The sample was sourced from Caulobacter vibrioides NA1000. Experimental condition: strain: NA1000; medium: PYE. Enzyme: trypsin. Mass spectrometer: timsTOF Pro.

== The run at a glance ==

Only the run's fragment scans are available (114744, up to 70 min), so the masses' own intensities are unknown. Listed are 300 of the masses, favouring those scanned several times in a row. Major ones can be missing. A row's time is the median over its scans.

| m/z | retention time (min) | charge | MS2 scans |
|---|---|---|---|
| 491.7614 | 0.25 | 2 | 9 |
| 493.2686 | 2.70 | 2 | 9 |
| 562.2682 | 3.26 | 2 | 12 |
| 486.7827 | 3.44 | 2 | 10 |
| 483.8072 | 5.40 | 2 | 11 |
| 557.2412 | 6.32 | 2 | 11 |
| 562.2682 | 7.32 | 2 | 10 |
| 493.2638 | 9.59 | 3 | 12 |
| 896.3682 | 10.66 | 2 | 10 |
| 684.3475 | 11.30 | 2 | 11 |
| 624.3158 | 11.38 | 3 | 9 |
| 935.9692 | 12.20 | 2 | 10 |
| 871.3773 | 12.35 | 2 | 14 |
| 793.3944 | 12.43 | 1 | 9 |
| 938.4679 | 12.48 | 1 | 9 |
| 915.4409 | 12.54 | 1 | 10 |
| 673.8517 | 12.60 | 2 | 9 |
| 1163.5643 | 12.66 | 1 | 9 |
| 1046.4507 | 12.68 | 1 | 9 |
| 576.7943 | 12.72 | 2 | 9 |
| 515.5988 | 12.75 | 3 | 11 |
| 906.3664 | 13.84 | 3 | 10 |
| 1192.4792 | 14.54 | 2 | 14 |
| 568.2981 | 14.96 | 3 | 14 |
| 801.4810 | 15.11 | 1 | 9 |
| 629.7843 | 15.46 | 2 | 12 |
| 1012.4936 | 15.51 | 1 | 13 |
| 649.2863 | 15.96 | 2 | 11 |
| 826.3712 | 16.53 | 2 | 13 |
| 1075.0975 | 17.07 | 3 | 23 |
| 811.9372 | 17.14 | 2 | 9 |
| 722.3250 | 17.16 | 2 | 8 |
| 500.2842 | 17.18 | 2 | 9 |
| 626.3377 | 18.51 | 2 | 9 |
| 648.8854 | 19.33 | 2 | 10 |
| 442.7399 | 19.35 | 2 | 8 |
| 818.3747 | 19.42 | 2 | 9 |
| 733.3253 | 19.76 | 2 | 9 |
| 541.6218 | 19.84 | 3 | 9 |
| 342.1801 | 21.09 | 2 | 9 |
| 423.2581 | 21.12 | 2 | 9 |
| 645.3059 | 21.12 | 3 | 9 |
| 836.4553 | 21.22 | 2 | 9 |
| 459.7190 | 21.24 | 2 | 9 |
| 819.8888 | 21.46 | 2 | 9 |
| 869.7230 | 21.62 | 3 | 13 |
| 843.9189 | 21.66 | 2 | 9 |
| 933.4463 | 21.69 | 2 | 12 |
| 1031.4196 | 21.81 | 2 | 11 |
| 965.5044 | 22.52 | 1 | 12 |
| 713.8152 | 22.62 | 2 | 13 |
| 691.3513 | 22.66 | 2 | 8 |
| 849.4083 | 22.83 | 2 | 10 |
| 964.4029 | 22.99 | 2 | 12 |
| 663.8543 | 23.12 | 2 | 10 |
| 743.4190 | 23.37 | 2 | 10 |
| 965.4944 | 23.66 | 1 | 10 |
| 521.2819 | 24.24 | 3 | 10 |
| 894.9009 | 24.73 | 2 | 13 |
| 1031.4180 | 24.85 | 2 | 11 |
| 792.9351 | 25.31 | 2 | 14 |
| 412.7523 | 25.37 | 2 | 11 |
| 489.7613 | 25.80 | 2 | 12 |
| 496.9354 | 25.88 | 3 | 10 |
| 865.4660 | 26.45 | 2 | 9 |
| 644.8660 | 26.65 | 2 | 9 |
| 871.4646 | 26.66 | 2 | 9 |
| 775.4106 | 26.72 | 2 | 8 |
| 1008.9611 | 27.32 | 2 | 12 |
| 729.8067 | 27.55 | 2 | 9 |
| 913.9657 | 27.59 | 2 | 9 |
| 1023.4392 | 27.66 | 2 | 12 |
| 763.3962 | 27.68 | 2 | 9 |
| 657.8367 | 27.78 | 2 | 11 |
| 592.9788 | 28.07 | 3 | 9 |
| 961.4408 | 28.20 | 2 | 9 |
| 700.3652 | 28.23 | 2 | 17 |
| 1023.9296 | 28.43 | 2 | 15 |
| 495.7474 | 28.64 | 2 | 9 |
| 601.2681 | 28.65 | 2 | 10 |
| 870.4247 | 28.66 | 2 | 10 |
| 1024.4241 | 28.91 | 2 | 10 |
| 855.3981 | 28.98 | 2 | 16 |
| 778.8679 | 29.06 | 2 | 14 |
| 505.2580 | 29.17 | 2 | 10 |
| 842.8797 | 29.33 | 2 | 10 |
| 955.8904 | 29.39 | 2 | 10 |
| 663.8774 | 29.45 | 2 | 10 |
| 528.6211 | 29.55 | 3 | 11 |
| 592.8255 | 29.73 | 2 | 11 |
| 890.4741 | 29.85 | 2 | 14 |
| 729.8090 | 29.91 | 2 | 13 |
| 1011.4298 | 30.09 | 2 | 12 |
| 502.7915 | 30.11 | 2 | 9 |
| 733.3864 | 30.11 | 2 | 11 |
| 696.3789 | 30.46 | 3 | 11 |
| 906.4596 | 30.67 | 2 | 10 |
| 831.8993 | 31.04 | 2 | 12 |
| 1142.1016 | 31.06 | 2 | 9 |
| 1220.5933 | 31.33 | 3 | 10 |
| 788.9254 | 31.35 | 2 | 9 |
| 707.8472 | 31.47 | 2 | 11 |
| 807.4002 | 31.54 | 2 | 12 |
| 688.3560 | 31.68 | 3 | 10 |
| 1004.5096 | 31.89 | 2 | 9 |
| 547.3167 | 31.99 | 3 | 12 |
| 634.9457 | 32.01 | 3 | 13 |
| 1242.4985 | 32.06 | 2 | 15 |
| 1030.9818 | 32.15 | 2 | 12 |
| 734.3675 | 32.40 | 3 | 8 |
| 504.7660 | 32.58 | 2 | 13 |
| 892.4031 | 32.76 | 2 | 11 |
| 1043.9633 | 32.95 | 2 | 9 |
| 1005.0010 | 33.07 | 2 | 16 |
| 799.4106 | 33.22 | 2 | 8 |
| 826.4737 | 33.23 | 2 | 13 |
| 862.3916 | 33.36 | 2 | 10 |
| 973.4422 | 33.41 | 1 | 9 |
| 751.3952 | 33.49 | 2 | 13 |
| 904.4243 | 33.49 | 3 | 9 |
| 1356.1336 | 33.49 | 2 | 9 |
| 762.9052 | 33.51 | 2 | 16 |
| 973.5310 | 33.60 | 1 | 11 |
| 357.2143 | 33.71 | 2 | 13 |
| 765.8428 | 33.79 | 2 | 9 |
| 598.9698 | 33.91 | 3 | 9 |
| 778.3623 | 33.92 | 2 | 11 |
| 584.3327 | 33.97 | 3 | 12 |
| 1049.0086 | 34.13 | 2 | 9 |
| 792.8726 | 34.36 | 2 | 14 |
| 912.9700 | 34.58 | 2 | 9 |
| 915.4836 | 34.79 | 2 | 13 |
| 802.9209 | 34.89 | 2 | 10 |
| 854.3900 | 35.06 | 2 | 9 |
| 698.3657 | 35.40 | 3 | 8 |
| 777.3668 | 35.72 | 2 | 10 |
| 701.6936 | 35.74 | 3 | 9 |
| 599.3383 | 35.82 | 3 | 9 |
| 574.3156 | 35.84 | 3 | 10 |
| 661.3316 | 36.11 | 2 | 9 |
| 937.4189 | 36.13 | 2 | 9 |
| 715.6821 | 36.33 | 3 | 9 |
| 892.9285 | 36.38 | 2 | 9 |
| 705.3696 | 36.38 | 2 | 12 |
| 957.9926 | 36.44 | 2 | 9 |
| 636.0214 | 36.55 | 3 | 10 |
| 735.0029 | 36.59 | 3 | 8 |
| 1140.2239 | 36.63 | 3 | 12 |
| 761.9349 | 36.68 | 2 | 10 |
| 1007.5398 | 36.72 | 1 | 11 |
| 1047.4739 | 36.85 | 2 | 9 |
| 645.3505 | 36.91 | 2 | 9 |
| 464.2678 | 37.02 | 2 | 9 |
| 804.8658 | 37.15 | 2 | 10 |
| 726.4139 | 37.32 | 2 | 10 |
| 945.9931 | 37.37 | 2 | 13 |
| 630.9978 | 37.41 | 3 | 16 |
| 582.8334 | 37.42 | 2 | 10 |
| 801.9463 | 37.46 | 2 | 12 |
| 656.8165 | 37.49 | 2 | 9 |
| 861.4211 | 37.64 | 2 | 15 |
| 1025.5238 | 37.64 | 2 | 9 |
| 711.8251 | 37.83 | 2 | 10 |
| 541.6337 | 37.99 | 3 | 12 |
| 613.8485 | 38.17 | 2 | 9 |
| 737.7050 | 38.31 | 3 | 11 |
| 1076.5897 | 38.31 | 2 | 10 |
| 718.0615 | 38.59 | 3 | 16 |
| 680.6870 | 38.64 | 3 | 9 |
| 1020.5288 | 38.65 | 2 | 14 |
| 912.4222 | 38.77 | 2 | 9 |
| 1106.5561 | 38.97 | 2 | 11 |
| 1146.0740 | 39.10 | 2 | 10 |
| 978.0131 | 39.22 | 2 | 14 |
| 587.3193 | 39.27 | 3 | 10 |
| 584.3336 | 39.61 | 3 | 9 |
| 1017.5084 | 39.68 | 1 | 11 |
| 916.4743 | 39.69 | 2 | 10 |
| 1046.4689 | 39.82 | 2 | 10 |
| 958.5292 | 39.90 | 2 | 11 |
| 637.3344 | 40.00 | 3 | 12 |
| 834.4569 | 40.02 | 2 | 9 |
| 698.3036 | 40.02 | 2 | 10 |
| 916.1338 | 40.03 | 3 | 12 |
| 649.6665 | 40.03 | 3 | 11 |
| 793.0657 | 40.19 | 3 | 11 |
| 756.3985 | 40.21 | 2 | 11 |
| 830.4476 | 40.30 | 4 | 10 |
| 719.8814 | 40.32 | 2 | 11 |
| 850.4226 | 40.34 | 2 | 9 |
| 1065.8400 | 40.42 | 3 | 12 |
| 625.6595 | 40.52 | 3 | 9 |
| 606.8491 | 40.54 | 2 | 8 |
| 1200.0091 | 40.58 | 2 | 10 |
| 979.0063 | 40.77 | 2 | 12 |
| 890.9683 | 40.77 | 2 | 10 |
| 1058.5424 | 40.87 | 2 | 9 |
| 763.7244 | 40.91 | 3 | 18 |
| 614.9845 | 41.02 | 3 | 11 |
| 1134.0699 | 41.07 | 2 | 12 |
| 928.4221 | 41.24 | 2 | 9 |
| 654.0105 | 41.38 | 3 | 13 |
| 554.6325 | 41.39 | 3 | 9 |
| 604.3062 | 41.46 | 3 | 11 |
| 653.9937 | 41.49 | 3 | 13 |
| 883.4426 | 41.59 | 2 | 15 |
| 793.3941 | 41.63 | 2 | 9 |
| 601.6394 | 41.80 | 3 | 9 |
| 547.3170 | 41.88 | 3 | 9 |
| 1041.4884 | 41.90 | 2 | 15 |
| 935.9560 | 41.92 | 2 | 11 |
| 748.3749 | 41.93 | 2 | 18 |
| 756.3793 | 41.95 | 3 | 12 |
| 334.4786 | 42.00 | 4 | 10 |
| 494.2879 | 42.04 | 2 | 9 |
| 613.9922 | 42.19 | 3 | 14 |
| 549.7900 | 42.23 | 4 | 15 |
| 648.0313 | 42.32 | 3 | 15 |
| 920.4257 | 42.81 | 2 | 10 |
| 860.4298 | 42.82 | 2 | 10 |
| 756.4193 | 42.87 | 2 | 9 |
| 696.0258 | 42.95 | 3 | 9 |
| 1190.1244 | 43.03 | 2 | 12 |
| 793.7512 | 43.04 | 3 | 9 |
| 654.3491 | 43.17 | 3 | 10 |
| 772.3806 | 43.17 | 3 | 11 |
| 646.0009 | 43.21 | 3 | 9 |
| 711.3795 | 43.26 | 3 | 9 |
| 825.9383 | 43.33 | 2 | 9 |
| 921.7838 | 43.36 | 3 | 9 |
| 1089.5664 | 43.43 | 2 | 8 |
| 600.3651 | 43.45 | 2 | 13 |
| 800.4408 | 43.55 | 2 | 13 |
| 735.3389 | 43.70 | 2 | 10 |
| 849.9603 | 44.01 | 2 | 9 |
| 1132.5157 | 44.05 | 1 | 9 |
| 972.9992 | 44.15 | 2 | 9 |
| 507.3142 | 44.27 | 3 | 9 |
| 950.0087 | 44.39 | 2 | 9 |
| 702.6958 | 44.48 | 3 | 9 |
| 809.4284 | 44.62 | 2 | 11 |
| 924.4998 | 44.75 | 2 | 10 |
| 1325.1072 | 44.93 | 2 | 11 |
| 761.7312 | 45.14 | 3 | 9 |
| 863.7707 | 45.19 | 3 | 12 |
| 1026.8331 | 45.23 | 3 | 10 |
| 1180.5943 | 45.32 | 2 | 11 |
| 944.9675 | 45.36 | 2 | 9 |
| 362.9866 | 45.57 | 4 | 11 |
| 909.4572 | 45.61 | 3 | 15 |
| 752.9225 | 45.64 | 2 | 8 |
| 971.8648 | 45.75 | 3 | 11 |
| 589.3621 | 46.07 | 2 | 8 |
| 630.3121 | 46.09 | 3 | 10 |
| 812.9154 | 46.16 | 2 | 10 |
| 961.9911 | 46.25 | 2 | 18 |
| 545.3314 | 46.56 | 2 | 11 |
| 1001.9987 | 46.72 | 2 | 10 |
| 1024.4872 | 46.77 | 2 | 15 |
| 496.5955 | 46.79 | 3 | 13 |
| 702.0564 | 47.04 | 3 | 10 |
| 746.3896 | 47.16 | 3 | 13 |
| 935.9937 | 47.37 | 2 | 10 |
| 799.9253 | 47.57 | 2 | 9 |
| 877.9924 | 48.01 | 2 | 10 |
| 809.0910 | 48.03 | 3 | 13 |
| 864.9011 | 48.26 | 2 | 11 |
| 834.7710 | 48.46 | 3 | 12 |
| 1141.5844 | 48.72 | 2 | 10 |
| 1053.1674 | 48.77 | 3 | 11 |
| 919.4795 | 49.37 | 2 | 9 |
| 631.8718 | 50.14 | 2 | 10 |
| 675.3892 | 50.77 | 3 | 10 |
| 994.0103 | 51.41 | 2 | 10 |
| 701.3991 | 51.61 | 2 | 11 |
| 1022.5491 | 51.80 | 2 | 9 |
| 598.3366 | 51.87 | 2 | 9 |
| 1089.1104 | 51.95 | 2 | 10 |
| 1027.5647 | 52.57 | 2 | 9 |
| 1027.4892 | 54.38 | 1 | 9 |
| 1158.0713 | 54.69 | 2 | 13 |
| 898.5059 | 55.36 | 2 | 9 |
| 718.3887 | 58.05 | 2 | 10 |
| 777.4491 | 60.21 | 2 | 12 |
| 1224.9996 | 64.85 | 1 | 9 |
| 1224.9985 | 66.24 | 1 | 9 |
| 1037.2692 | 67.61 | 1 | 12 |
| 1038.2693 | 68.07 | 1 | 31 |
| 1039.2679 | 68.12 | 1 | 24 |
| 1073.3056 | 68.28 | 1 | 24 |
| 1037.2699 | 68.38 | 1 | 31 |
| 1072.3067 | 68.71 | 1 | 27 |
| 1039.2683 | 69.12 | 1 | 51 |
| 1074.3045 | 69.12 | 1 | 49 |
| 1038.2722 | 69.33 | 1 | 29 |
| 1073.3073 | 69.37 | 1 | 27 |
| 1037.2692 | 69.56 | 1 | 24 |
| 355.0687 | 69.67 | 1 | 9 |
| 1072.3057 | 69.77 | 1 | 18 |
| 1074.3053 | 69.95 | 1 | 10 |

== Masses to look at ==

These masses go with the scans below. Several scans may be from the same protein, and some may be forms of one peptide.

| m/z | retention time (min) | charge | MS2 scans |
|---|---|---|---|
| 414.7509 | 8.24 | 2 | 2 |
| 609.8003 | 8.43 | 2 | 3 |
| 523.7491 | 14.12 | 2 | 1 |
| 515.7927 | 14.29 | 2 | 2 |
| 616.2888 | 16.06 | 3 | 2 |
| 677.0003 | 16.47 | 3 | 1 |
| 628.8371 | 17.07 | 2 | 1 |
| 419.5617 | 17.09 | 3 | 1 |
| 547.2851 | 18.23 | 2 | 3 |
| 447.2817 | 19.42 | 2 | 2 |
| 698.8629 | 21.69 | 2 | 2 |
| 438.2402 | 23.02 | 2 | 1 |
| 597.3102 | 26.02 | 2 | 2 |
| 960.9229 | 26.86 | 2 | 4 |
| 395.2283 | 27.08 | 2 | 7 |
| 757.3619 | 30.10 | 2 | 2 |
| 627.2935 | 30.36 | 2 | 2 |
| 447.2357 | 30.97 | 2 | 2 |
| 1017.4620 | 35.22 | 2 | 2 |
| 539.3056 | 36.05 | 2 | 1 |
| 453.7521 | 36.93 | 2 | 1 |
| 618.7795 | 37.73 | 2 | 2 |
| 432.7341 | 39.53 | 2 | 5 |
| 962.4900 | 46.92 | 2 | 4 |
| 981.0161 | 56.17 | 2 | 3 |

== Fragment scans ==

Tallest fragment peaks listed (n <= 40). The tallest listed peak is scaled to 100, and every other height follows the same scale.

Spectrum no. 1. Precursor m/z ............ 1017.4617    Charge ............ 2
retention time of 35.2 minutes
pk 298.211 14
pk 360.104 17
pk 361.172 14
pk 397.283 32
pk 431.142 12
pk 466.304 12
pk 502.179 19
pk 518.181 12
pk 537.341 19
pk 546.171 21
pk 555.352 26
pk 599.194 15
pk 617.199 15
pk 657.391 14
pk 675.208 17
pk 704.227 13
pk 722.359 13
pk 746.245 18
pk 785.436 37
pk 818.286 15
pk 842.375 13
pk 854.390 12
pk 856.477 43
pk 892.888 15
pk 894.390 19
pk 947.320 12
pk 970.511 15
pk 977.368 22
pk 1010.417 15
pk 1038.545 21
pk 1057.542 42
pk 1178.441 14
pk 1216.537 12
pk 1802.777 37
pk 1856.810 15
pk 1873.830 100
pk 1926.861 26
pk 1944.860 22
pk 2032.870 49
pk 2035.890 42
Annotation:
y4: 361.172
y10: 977.368
y12 +NS: 1178.441
b3 +LAL: 298.211
b4 +V: 397.283
b6 +SA: 555.352
b8 +TE: 785.436
b9 +A: 856.477
b10 +N: 970.511
b11 +S: 1057.542
b18: 1802.777
b19 +A: 1873.830
b20 +A: 1944.860
b5-18: 466.304
b6-18: 537.341
b19-17: 1856.810
b20-18: 1926.861
internal DDE: 360.104
internal EDAD: 431.142
Leading candidate: LALVSATEANSAEDADDEAAA [0.99]
From: Transcriptional regulator, antitoxin protein higA (higA, A0A0H3CCG3)

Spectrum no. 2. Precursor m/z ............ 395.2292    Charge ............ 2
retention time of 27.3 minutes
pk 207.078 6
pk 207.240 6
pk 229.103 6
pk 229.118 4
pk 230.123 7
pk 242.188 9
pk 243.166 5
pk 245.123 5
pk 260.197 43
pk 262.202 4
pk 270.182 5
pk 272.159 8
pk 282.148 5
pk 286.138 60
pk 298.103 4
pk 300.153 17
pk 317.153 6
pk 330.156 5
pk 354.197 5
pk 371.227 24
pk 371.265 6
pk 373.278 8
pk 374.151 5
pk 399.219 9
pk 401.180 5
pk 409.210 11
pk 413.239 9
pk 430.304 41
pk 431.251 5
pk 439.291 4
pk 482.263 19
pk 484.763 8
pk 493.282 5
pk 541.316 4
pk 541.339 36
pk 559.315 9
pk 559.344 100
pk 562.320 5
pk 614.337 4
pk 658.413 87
Annotation:
y2 +LK: 260.197
y3 +I: 373.278
y4 +G: 430.304
y5 +E: 559.344
y6 +V: 658.413
y2-18: 242.188
y5-18: 541.339
internal VE: 229.118
internal VEG: 286.138
internal EGI: 300.153
internal EGIL: 413.239
Leading candidate: MVEGILK [0.99]
From: NAD(P) transhydrogenase subunit beta (CCNA_03412, A0A0H3CEU9)

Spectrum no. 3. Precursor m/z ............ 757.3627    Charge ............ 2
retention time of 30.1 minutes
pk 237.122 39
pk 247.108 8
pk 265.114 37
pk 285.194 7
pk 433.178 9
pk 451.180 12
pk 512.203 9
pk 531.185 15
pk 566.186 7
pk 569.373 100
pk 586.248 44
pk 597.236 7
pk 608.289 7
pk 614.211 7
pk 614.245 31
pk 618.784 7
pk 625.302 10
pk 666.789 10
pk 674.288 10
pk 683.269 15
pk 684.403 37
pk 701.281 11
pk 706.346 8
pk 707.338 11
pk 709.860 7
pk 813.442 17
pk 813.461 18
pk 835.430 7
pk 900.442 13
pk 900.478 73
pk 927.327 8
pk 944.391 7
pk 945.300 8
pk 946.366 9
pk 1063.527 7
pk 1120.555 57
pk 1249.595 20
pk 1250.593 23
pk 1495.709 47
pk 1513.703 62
Annotation:
y5: 569.373
y6 +D: 684.403
y7 +E: 813.442
y8 +S: 900.478
y9 +Y: 1063.527
y10 +G: 1120.555
y11 +E: 1249.595
y11^2: 625.302
b2 +TY: 265.114
b4 +EG: 451.180
b5 +Y: 614.245
b6 +S: 701.281
b2-18: 247.108
b4-18: 433.178
b6-18: 683.269
b8-18: 927.327
a2: 237.122
a5: 586.248
precursor: 1513.703
y11 13C: 1250.593
Leading candidate: TYEGYSEDPAIIR [0.99]
From: Glucan 1,4-beta-glucosidase (CCNA_00839, A0A0H3C7X7)

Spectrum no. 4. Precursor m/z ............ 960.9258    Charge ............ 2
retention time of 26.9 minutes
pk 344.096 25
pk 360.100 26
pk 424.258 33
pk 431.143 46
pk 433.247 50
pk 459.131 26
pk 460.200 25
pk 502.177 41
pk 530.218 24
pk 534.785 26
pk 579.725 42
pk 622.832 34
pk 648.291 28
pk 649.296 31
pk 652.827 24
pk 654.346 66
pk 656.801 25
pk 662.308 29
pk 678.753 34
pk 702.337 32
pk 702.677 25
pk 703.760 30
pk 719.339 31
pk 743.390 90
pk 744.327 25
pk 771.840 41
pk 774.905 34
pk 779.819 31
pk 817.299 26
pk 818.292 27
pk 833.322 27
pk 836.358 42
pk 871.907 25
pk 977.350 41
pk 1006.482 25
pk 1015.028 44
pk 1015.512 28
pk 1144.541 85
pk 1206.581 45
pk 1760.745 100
Compared with scan 1, the neutral mass is about 113.07 Da lighter. Recurring here: scan 1's y10. Shifted by that mass: scan 1's b9 to 743.390 (b8 here), b19 to 1760.745 (b18 here).
Annotation:
y10: 977.350
b8: 743.390
b11 +NSA: 1015.512
b12 +E: 1144.541
b18: 1760.745
b5-18: 424.258
b7-18: 654.346
internal DDE: 360.100
Leading candidate: ALVSATEANSAEDADDEAAA [0.80]
From: Transcriptional regulator, antitoxin protein higA (higA, A0A0H3CCG3), if the peptide is right

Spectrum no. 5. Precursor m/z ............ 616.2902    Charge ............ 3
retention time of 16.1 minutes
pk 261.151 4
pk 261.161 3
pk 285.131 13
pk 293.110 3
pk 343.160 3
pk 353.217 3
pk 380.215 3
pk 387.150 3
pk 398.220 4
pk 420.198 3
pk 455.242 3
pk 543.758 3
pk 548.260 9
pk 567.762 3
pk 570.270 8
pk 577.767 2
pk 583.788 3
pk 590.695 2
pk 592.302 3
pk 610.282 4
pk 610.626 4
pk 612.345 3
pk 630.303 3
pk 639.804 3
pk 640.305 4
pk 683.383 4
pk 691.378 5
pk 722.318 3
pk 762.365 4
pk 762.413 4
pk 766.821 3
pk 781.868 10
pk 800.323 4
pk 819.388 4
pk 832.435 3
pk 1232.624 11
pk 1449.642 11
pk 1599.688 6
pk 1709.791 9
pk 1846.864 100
Annotation:
y5: 548.260
y7 +VD: 762.365
y8 +G: 819.388
y15: 1449.642
y16^2 +L: 781.868
y17 +F: 1709.791
b2 +HF: 285.131
b3 +L: 398.220
b4 +G: 455.242
b5 +D: 570.270
b16: 1599.688
y13-18^2: 630.303
b3-18: 380.215
b12-18^2: 583.788
precursor-18^3: 610.282
precursor-17^3: 610.626
precursor: 1846.864
internal VDQ: 343.160
Leading candidate: HFLGDGGTDKGVDQGDTK [0.99]
From: Glucan 1,4-beta-glucosidase (CCNA_00839, A0A0H3C7X7)

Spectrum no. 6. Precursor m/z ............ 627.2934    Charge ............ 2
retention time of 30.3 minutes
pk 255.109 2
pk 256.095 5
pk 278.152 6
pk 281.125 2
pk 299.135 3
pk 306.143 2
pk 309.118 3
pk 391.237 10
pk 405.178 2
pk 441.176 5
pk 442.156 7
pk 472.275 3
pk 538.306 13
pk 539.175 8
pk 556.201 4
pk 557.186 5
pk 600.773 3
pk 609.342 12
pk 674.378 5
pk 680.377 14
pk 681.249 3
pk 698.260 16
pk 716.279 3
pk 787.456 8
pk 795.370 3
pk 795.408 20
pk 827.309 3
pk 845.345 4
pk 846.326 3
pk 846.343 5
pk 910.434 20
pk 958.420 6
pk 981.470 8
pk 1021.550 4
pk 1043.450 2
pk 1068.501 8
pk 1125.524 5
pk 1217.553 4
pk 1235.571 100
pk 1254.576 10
Annotation:
y2 +MK: 278.152
y3 +I: 391.237
y4 +F: 538.306
y5 +A: 609.342
y6 +A: 680.377
y7 +D: 795.408
y8 +D: 910.434
y9 +A: 981.470
y10 +S: 1068.501
y11 +G: 1125.524
b8: 716.279
b3-18: 255.109
b3-17: 256.095
b5-18: 441.176
b5-17: 442.156
b6-18: 556.201
b6-17: 557.186
b9-18: 845.345
b9-17: 846.326
b10-18: 958.420
internal DAAF: 405.178
Leading candidate: QGSADDAAFIMK [0.99]
From: NAD(P) transhydrogenase subunit beta (CCNA_03412, A0A0H3CEU9)

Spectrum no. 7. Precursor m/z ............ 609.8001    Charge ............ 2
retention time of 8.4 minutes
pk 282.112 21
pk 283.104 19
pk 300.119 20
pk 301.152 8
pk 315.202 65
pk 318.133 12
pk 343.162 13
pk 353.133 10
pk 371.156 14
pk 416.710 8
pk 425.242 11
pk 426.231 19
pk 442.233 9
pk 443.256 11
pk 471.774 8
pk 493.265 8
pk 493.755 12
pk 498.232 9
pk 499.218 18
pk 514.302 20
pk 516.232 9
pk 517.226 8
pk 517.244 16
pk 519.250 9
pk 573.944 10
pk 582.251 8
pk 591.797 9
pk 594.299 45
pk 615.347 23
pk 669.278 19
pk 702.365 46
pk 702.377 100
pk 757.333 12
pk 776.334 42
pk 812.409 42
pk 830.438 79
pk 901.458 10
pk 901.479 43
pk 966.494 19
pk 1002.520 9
Annotation:
y3 +PAK: 315.202
y4 +Q: 443.256
y5 +A: 514.302
y6 +T: 615.347
y7 +S: 702.377
y8 +Q: 830.438
y9 +A: 901.479
y10 +T: 1002.520
b3 +EST: 318.133
b5 +AQ: 517.226
b8 +STA: 776.334
y4-17: 426.231
y9-18^2: 442.233
b3-18: 300.119
b4-18: 371.156
b5-18: 499.218
internal TAQ: 301.152
Leading candidate: ESTAQSTAQPAK [0.99]
From: Glucan 1,4-beta-glucosidase (CCNA_00839, A0A0H3C7X7)

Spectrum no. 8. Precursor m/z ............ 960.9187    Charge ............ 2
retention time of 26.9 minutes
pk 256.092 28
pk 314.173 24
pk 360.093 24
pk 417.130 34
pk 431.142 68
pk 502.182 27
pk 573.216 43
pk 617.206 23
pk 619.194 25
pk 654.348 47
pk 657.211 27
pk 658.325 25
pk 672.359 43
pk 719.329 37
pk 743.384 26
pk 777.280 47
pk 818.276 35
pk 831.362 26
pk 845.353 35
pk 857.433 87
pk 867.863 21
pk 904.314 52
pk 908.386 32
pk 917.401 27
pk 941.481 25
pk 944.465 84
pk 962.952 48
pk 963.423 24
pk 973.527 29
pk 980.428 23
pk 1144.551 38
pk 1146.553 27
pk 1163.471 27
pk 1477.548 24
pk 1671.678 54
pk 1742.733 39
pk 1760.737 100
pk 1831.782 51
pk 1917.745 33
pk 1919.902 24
Relative to scan 1, this peptide measures about 113.09 Da lighter. Shifted by that mass: scan 1's b8 to 672.359 (b7 here), b9 to 743.384 (b8 here), b10 to 857.433 (b9 here), b11 to 944.465 (b10 here), b19 to 1760.737 (b18 here).
Annotation:
y8: 777.280
b7: 672.359
b8 +A: 743.384
b9 +N: 857.433
b10 +S: 944.465
b12 +AE: 1144.551
b18: 1760.737
b19 +A: 1831.782
y6-18: 573.216
b7-18: 654.348
b17-18: 1671.678
b18-18: 1742.733
internal EDAD: 431.142
Leading candidate: ALVSATEANSAEDADDEAAA [0.90]
From: Transcriptional regulator, antitoxin protein higA (higA, A0A0H3CCG3)

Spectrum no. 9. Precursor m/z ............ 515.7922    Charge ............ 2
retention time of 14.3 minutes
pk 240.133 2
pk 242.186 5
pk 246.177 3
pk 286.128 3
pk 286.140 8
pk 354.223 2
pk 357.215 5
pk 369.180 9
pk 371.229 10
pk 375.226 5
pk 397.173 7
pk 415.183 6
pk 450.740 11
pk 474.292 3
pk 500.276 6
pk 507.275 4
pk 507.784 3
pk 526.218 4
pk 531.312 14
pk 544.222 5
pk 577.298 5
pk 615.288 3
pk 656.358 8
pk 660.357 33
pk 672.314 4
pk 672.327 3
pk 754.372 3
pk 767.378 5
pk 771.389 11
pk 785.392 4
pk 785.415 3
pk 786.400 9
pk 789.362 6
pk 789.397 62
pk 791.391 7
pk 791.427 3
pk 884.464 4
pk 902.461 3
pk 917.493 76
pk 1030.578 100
Annotation:
y2 +VK: 246.177
y3 +E: 375.226
y4 +V: 474.292
y5 +G: 531.312
y6 +E: 660.357
y7 +E: 789.397
y8 +K: 917.493
b2 +LK: 242.186
b3 +E: 371.229
b4 +E: 500.276
b6 +GV: 656.358
b7 +E: 785.415
b8 +V: 884.464
y3-18: 357.215
y7-18: 771.389
y8-17^2: 450.740
precursor-17^2: 507.275
precursor: 1030.578
internal EGV: 286.140
internal EEGV: 415.183
Leading candidate: LKEEGVEVK [0.99]
From: NAD(P) transhydrogenase subunit beta (CCNA_03412, A0A0H3CEU9)

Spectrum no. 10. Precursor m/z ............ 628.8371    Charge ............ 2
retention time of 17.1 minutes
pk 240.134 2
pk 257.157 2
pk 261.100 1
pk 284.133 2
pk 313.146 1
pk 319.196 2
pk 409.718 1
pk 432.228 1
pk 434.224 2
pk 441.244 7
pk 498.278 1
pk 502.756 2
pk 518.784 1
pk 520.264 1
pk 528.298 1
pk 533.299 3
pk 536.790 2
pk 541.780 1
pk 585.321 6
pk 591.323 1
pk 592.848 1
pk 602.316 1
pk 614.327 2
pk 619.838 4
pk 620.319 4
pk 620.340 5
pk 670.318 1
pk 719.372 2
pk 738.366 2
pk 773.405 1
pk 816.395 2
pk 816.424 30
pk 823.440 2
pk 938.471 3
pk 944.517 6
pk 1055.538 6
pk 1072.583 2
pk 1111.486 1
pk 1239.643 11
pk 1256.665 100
Annotation:
y3 +TAK: 319.196
y4 +D: 434.224
y5 +V: 533.299
y6 +W: 719.372
y7 +P: 816.424
y8 +K: 944.517
y9 +Q: 1072.583
y9^2: 536.790
y10^2 +P: 585.321
b3 +SPQ: 313.146
b4 +K: 441.244
b7 +PWV: 823.440
b8 +D: 938.471
b9^2 +T: 520.264
y9-17: 1055.538
precursor-18^2: 619.838
precursor-17^2: 620.319
precursor: 1256.665
internal PWVDTA: 670.318
precursor-18^2 13C: 620.340
Leading candidate: SPQKPWVDTAK [0.99]
From: Glucan 1,4-beta-glucosidase (CCNA_00839, A0A0H3C7X7)

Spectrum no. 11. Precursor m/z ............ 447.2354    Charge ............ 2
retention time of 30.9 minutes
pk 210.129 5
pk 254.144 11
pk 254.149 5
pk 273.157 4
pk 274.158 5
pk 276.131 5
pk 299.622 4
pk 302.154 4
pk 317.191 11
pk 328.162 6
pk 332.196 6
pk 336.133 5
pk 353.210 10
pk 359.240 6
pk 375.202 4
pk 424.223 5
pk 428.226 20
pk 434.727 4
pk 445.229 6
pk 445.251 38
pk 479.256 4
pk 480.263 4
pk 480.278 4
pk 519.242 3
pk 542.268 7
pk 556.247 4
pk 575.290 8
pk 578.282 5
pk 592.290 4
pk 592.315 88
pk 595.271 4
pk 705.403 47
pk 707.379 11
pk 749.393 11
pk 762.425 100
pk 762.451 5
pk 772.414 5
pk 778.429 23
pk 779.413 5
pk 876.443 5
Annotation:
y3 +AAR: 317.191
y4 +Q: 445.251
y5 +F: 592.315
y6 +L: 705.403
y6^2: 353.210
y7 +G: 762.425
b3 +MGL: 302.154
y4-17: 428.226
y5-17: 575.290
a3: 274.158
Leading candidate: MGLFQAAR [0.99]
From: Glucan 1,4-beta-glucosidase (CCNA_00839, A0A0H3C7X7)

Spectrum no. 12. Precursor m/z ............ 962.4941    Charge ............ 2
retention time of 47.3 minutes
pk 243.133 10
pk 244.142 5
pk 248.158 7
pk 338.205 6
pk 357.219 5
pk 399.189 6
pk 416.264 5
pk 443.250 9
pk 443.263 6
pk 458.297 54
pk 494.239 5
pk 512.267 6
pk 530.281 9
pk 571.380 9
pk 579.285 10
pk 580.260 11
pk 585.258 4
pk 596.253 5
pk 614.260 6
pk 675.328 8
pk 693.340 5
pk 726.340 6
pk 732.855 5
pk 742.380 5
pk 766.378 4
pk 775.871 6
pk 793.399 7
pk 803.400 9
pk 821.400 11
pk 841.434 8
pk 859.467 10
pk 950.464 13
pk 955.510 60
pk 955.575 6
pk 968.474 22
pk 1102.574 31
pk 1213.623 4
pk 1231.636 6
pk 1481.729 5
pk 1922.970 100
Annotation: -
Leading candidate: none found
Some peaks fit a peptide that may have been co-isolated: ELLSSYQFPGDDIPITK, 2+, precursor 961.99. Ions: b2 243.133, y2 248.158, b4 443.250, y4 458.297, b5 530.281, y5 571.380, b7 821.400, y9 955.510, b8 968.474, y10 1102.574

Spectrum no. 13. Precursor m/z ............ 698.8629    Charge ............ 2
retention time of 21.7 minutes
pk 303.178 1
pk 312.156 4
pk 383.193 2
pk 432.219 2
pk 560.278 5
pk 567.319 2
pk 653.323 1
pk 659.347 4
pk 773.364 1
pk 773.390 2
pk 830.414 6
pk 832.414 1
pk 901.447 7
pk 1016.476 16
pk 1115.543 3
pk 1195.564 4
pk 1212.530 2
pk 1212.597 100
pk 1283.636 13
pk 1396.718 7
Annotation:
y3 +AGR: 303.178
y4 +E: 432.219
y5 +Q: 560.278
y6 +V: 659.347
y7 +N: 773.390
y8 +G: 830.414
y9 +A: 901.447
y10 +D: 1016.476
y11 +V: 1115.543
y12 +P: 1212.597
y13 +A: 1283.636
b6: 567.319
y12-17: 1195.564
precursor: 1396.718
internal PVD: 312.156
internal APVD: 383.193
Leading candidate: IAPVDAGNVQEAGR [0.99]
From: Glucan 1,4-beta-glucosidase (CCNA_00839, A0A0H3C7X7)

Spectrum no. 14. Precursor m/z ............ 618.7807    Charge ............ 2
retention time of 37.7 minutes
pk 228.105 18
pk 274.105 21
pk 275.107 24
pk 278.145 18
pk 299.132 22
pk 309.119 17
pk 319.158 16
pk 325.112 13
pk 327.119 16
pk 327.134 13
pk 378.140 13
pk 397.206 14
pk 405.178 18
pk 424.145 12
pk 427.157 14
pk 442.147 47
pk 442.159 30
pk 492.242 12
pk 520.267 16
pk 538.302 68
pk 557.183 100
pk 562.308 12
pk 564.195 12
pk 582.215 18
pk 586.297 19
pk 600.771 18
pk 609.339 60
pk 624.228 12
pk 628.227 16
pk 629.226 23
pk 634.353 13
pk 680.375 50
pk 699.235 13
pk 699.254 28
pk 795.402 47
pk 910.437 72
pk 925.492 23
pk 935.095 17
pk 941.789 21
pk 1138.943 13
Relative to scan 6, the neutral mass is about 17.03 Da lighter. Recurring here: that scan's y4, y5, y6, y7 and y8. Shifted by that mass: scan 6's b8 to 699.254.
Annotation:
y4: 538.302
y5 +A: 609.339
y6 +A: 680.375
y7 +D: 795.402
y8 +D: 910.437
b4: 327.134
b5 +D: 442.159
b6 +D: 557.183
b7 +A: 628.227
b8 +A: 699.254
b4-18: 309.119
b5-18: 424.145
a4: 299.132
internal DAAF: 405.178
Leading candidate: [Gln->pyro-Glu]-QGSADDAAFIMK [0.90]
From: NAD(P) transhydrogenase subunit beta (CCNA_03412, A0A0H3CEU9)

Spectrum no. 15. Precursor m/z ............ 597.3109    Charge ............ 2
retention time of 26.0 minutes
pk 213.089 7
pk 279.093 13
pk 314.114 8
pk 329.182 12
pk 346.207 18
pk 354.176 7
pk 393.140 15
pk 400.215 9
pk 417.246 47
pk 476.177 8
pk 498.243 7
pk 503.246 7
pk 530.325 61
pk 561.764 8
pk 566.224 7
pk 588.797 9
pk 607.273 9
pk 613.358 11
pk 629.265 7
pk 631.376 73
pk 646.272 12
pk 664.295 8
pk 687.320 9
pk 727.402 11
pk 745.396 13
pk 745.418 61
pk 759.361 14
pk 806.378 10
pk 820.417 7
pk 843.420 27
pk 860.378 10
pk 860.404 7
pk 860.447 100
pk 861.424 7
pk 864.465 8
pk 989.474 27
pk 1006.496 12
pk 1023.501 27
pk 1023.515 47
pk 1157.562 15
Annotation:
y3 +QAK: 346.207
y4 +A: 417.246
y5 +L: 530.325
y6 +T: 631.376
y7 +N: 745.418
y8 +D: 860.447
y9 +Y: 1023.515
b6: 664.295
y3-17: 329.182
y4-17: 400.215
y6-18: 613.358
y7-18: 727.402
y8-17: 843.420
y9-17: 1006.496
y9-18^2: 503.246
b7-18: 759.361
precursor-17^2: 588.797
internal YDN: 393.140
Leading candidate: GLYDNTLAQAK [0.99]
From: Glucan 1,4-beta-glucosidase (CCNA_00839, A0A0H3C7X7)

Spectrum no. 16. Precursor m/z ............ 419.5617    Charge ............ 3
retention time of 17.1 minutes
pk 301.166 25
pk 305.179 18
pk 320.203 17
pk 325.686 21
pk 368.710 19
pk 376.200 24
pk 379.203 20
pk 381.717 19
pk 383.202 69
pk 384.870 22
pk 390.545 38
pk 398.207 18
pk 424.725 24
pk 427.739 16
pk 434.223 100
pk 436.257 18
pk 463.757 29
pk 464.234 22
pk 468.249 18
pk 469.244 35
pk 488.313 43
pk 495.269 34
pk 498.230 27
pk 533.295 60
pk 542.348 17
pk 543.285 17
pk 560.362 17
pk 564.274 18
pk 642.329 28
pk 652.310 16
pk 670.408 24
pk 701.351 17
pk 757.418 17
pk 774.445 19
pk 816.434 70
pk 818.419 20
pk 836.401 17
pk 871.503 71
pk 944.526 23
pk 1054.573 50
Same neutral mass as scan 10, at another charge and at about the same time. Recurring here: scan 10's y4, y5, y7 and y8.
Annotation:
y4: 434.223
y5 +V: 533.295
y7 +PW: 816.434
y8 +K: 944.526
y10^3 +PQ: 390.545
y6-18: 701.351
y8-18^2: 463.757
y9-18: 1054.573
Leading candidate: SPQKPWVDTAK [0.90]
From: Glucan 1,4-beta-glucosidase (CCNA_00839, A0A0H3C7X7)

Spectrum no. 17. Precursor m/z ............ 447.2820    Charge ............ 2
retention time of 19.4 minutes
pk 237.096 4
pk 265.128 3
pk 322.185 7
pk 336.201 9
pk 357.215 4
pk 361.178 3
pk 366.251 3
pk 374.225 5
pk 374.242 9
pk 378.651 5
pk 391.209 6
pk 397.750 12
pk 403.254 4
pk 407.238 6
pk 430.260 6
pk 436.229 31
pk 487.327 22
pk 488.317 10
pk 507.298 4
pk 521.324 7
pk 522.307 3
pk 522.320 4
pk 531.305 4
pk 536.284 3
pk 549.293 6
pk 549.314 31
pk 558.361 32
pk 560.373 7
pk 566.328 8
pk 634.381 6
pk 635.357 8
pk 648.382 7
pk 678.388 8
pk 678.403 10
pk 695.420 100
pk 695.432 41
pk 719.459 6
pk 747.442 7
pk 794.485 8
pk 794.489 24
Annotation:
y3 +NLK: 374.242
y4 +L: 487.327
y5 +A: 558.361
y6 +H: 695.420
y7 +V: 794.489
y7^2: 397.750
b3 +VVH: 336.201
b4 +A: 407.238
b7 +LNL: 747.442
b7^2: 374.225
y3-17: 357.215
y6-17: 678.388
a7: 719.459
internal HAL: 322.185
internal HALN: 436.229
Leading candidate: VVHALNLK [0.99]
From: Transcriptional regulator, antitoxin protein higA (higA, A0A0H3CCG3)

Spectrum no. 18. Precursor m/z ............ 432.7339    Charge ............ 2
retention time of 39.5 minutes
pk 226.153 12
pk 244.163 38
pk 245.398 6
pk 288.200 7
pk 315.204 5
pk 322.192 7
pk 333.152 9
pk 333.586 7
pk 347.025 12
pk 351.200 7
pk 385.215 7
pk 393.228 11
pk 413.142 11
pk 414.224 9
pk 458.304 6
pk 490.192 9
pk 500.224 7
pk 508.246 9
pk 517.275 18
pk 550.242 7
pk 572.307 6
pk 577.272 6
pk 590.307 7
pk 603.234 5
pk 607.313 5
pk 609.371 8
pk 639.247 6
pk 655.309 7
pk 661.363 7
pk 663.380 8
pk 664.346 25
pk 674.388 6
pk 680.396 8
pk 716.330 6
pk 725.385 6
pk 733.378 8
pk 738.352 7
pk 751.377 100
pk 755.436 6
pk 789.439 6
Annotation:
y2 +PK: 244.163
y4 +SW: 517.275
y5 +F: 664.346
y6 +S: 751.377
y2-18: 226.153
y6-18: 733.378
Leading candidate: LSFSWPK [0.95]
From: Glucan 1,4-beta-glucosidase (CCNA_00839, A0A0H3C7X7)

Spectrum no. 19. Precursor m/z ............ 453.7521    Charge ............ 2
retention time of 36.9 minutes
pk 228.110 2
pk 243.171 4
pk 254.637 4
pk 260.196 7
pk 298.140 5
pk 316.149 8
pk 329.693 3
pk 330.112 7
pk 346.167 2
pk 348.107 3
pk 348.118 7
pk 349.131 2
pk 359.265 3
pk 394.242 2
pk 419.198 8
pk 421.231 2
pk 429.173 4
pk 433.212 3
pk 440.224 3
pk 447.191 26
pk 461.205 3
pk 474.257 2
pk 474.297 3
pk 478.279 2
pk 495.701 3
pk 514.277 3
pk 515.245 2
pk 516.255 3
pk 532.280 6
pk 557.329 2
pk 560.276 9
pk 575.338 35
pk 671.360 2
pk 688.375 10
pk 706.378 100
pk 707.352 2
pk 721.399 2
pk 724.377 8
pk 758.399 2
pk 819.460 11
Annotation:
y2 +LK: 260.196
y3 +V: 359.265
y4 +D: 474.297
y5 +T: 575.338
y6 +M: 706.378
y7 +L: 819.460
b4: 433.212
y2-17: 243.171
y5-18: 557.329
y6-18: 688.375
internal TDV-18: 298.140
internal TDV: 316.149
internal MTDV: 447.191
internal LMTD: 461.205
Leading candidate: SLMTDVLK [0.99]
From: Glucan 1,4-beta-glucosidase (CCNA_00839, A0A0H3C7X7)

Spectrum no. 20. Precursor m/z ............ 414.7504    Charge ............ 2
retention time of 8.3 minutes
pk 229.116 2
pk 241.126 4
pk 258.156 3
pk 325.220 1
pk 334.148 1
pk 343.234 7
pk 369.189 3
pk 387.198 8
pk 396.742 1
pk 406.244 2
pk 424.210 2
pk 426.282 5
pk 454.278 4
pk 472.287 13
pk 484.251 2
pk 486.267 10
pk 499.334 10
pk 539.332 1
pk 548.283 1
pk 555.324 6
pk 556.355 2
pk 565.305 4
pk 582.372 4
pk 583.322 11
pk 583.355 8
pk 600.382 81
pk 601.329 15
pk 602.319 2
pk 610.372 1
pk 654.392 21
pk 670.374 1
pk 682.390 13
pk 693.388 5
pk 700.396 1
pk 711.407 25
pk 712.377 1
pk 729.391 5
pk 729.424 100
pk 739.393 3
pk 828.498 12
Annotation:
y3 +PVK: 343.234
y4 +R: 499.334
y5 +T: 600.382
y6 +E: 729.424
b2 +VE: 229.116
b4 +TR: 486.267
b5 +P: 583.322
b6 +V: 682.390
y3-18: 325.220
y5-18: 582.372
y5-17: 583.355
y6-18: 711.407
b5-18: 565.305
a5: 555.324
a6: 654.392
precursor: 828.498
internal TR: 258.156
internal ETR-18: 369.189
internal ETR: 387.198
internal TRPV: 454.278
internal ETRP: 484.251
Leading candidate: VETRPVK [0.99]
From: NAD(P) transhydrogenase subunit beta (CCNA_03412, A0A0H3CEU9)

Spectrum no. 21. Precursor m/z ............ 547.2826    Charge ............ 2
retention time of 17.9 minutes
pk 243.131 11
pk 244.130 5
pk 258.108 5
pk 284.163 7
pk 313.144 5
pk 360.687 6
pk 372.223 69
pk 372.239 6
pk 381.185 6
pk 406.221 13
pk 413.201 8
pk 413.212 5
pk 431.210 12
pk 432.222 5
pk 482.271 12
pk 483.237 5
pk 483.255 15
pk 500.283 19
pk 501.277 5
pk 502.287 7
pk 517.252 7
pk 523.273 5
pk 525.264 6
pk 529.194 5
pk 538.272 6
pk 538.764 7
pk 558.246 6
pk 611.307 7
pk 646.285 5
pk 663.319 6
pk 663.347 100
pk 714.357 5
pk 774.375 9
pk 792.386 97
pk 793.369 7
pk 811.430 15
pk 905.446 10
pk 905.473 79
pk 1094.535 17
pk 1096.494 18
Annotation:
y4: 372.223
y5 +Q: 500.283
y6 +Y: 663.347
y7 +E: 792.386
y8 +L: 905.473
b4: 431.210
y5-17: 483.255
y7-18: 774.375
b3-18: 284.163
b4-18: 413.201
precursor-18^2: 538.272
precursor-17^2: 538.764
internal LE: 243.131
Leading candidate: STLEYQPGAK [0.99]
From: Glucan 1,4-beta-glucosidase (CCNA_00839, A0A0H3C7X7)

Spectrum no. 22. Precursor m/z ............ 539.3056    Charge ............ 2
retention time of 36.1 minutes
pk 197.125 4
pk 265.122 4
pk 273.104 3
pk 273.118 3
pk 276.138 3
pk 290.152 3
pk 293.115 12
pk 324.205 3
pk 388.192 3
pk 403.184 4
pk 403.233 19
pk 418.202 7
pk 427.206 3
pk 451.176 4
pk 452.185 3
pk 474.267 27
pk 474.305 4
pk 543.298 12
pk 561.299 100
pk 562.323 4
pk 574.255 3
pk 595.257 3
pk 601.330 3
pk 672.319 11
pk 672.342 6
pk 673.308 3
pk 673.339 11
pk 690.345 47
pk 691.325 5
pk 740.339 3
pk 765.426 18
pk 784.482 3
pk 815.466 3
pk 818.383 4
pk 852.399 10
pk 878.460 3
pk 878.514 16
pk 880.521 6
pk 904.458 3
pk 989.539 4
Annotation:
y4: 474.305
y7 +SGF: 765.426
y8 +L: 878.514
y9-17: 989.539
Leading candidate: AQLSGFLVSR [0.90]
From: Conserved hypothetical membrane protein (CCNA_03084, A0A0H3CBD1)

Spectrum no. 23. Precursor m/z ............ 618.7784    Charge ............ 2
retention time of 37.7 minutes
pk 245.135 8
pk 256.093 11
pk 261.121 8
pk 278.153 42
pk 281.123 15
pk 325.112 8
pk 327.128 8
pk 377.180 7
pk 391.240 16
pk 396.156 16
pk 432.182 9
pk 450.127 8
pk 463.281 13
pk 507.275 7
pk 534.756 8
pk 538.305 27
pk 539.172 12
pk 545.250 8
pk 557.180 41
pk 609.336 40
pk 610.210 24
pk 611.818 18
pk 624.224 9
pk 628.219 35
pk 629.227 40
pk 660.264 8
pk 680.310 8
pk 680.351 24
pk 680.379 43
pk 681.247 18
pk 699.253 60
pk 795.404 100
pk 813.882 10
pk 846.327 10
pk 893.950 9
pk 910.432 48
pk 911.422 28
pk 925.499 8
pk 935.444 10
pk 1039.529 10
Same precursor as scan 14 and at about the same time. The peaks in common include that scan's b6, b7, b8, y4, y5, y6, y7 and y8.
Annotation:
y2 +MK: 278.153
y3 +I: 391.240
y4 +F: 538.305
y5 +A: 609.336
y6 +A: 680.379
y7 +D: 795.404
y8 +D: 910.432
y10^2 +SA: 534.756
b3 +[Gln->pyro-Glu]-QGS: 256.093
b4 +A: 327.128
b6 +DD: 557.180
b7 +A: 628.219
b8 +A: 699.253
b9 +F: 846.327
b6-18: 539.172
b7-18: 610.210
b8-18: 681.247
Leading candidate: [Gln->pyro-Glu]-QGSADDAAFIMK [0.99]
From: NAD(P) transhydrogenase subunit beta (CCNA_03412, A0A0H3CEU9)

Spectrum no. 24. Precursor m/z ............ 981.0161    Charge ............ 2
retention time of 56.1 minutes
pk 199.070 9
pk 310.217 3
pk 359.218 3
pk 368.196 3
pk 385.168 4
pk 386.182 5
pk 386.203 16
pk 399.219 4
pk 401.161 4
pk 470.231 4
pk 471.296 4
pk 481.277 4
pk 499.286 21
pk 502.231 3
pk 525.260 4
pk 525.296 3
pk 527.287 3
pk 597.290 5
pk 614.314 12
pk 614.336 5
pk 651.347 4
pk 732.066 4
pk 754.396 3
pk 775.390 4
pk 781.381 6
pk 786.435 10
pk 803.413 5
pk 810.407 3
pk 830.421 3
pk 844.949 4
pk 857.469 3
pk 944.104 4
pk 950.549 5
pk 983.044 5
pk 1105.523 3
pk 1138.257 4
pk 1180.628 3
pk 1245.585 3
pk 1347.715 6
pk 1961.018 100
Annotation:
y13: 1347.715
b4: 386.203
b5 +I: 499.286
b6 +D: 614.314
b2-17: 199.070
b4-18: 368.196
b5-18: 481.277
b6-17: 597.290
precursor: 1961.018
internal DPAT: 385.168
Leading candidate: SQGLIDPATEAFVDSVLAK [0.60]
From: Glucan 1,4-beta-glucosidase (CCNA_00839, A0A0H3C7X7), if the peptide is right

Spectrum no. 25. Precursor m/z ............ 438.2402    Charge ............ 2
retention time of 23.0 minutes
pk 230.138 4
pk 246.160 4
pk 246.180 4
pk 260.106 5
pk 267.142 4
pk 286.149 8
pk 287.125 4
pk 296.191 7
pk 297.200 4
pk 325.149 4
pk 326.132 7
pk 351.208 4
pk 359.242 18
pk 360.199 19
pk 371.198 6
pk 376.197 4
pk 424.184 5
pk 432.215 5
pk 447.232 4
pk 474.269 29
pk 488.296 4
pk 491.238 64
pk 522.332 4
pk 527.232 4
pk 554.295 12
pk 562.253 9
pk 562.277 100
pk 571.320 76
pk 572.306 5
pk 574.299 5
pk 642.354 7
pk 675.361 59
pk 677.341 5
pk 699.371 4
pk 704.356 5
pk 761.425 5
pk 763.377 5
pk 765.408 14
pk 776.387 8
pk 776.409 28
Annotation:
y4: 360.199
y5 +M: 491.238
y6 +A: 562.277
y7 +L: 675.361
y8 +T: 776.409
y3-17: 286.149
internal AMG: 260.106
Leading candidate: VTLAMGAGR [0.99]
From: Glucan 1,4-beta-glucosidase (CCNA_00839, A0A0H3C7X7)

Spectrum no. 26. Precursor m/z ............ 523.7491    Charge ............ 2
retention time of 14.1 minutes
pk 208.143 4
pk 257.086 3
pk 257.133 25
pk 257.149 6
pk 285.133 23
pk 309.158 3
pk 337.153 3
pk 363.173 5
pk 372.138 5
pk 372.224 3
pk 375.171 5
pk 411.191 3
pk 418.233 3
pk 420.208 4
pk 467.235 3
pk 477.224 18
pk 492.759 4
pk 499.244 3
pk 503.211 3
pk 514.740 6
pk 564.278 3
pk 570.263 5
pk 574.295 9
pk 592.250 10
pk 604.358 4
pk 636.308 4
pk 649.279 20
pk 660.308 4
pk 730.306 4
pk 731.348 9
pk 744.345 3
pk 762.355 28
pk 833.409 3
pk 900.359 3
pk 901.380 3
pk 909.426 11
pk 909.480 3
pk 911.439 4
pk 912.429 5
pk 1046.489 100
Relative to scan 5, the neutral mass is about 800.37 Da lighter. Recurring here: that scan's b2 and b5. Moved by the same mass: that scan's y15 to 649.279 (y7 here), y17 to 909.426 (y9 here).
Annotation:
y4: 420.208
y5 +G: 477.224
y6 +D: 592.250
y7 +G: 649.279
y8 +L: 762.355
y9 +F: 909.426
b2 +HF: 285.133
b5 +LGD: 570.263
y8-18: 744.345
a2: 257.133
precursor-18^2: 514.740
precursor: 1046.489
Leading candidate: HFLGDGGTDK [0.99]
From: Glucan 1,4-beta-glucosidase (CCNA_00839, A0A0H3C7X7)

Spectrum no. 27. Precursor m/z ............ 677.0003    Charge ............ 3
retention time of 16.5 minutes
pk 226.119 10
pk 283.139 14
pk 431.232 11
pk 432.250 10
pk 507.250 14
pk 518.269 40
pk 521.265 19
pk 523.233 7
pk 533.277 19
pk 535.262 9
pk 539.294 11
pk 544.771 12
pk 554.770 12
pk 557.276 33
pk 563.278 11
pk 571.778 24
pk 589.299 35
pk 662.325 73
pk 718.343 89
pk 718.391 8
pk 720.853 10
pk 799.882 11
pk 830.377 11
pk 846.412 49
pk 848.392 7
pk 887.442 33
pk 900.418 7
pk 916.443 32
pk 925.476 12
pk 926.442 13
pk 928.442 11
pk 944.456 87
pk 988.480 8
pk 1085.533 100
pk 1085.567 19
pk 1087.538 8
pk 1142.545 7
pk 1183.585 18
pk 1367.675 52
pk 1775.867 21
Annotation:
y4: 431.232
y5 +S: 518.269
y6 +A: 589.299
y7 +E: 718.343
y8 +Q: 846.412
y10 +AA: 988.480
y11 +P: 1085.533
y12 +G: 1142.545
y12^2: 571.778
y14 +PQ: 1367.675
b6: 533.277
b7 +E: 662.325
b9 +PQ: 887.442
b10 +G: 944.456
b11^2 +P: 521.265
b13 +AA: 1183.585
b15^2 +QE: 720.853
b17^2 +AS: 799.882
y9-17: 900.418
y12-17^2: 563.278
b10-18: 926.442
internal PQ: 226.119
internal PQG: 283.139
Leading candidate: HPGAVAEPQGPAAQEASANAR [0.99]
From: Conserved hypothetical membrane protein (CCNA_03084, A0A0H3CBD1)

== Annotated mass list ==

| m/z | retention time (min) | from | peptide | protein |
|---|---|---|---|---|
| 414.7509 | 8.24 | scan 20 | VETRPVK | NAD(P) transhydrogenase subunit beta (A0A0H3CEU9) |
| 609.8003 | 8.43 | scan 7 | ESTAQSTAQPAK | Glucan 1,4-beta-glucosidase (A0A0H3C7X7) |
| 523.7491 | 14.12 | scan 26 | HFLGDGGTDK | Glucan 1,4-beta-glucosidase (A0A0H3C7X7) |
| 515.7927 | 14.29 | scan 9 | LKEEGVEVK | NAD(P) transhydrogenase subunit beta (A0A0H3CEU9) |
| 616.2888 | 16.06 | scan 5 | HFLGDGGTDKGVDQGDTK | Glucan 1,4-beta-glucosidase (A0A0H3C7X7) |
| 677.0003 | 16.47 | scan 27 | HPGAVAEPQGPAAQEASANAR | Conserved hypothetical membrane protein (A0A0H3CBD1) |
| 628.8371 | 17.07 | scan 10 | SPQKPWVDTAK | Glucan 1,4-beta-glucosidase (A0A0H3C7X7) |
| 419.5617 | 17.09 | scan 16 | SPQKPWVDTAK | Glucan 1,4-beta-glucosidase (A0A0H3C7X7) |
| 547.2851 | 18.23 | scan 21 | STLEYQPGAK | Glucan 1,4-beta-glucosidase (A0A0H3C7X7) |
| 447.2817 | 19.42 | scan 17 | VVHALNLK | higA |
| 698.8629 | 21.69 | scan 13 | IAPVDAGNVQEAGR | Glucan 1,4-beta-glucosidase (A0A0H3C7X7) |
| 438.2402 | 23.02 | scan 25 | VTLAMGAGR | Glucan 1,4-beta-glucosidase (A0A0H3C7X7) |
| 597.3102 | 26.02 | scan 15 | GLYDNTLAQAK | Glucan 1,4-beta-glucosidase (A0A0H3C7X7) |
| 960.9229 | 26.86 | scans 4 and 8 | ALVSATEANSAEDADDEAAA | higA |
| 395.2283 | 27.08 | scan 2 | MVEGILK | NAD(P) transhydrogenase subunit beta (A0A0H3CEU9) |
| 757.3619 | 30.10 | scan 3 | TYEGYSEDPAIIR | Glucan 1,4-beta-glucosidase (A0A0H3C7X7) |
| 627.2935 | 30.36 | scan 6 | QGSADDAAFIMK | NAD(P) transhydrogenase subunit beta (A0A0H3CEU9) |
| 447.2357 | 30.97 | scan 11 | MGLFQAAR | Glucan 1,4-beta-glucosidase (A0A0H3C7X7) |
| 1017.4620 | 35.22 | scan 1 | LALVSATEANSAEDADDEAAA | higA |
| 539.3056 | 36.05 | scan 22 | AQLSGFLVSR | Conserved hypothetical membrane protein (A0A0H3CBD1) |
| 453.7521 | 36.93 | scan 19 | SLMTDVLK | Glucan 1,4-beta-glucosidase (A0A0H3C7X7) |
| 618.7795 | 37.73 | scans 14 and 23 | [Gln->pyro-Glu]-QGSADDAAFIMK | NAD(P) transhydrogenase subunit beta (A0A0H3CEU9) |
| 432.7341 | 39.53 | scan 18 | LSFSWPK | Glucan 1,4-beta-glucosidase (A0A0H3C7X7) |
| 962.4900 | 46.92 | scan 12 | unassigned | - |
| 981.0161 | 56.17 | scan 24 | SQGLIDPATEAFVDSVLAK (uncertain) | Glucan 1,4-beta-glucosidase (A0A0H3C7X7), if the peptide is right |

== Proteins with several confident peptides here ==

- Scans 1, 8 and 17: 3 peptides of Transcriptional regulator, antitoxin protein higA (higA, A0A0H3CCG3). These scans cover residues 80-108 of its 108 residues. Scan 4 may belong here too.
- Scans 2, 6, 9, 14, 20 and 23: 4 peptides of NAD(P) transhydrogenase subunit beta (CCNA_03412, A0A0H3CEU9). These scans cover residues 296-314, 343-351 and 464-470 of its 472 residues.
- Scans 3, 5, 7, 10, 11, 13, 15, 16, 18, 19, 21, 25 and 26: 12 peptides of Glucan 1,4-beta-glucosidase (CCNA_00839, A0A0H3C7X7). These scans cover residues 26-37, 107-117, 203-215, 251-268, 310-317, 363-373, 396-403, 531-540, 611-617, 690-703 and 749-757 of its 826 residues. Scan 24 may belong here too.
- Scans 22 and 27: 2 peptides of Conserved hypothetical membrane protein (CCNA_03084, A0A0H3CBD1). These scans cover residues 7-27 and 103-112 of its 412 residues.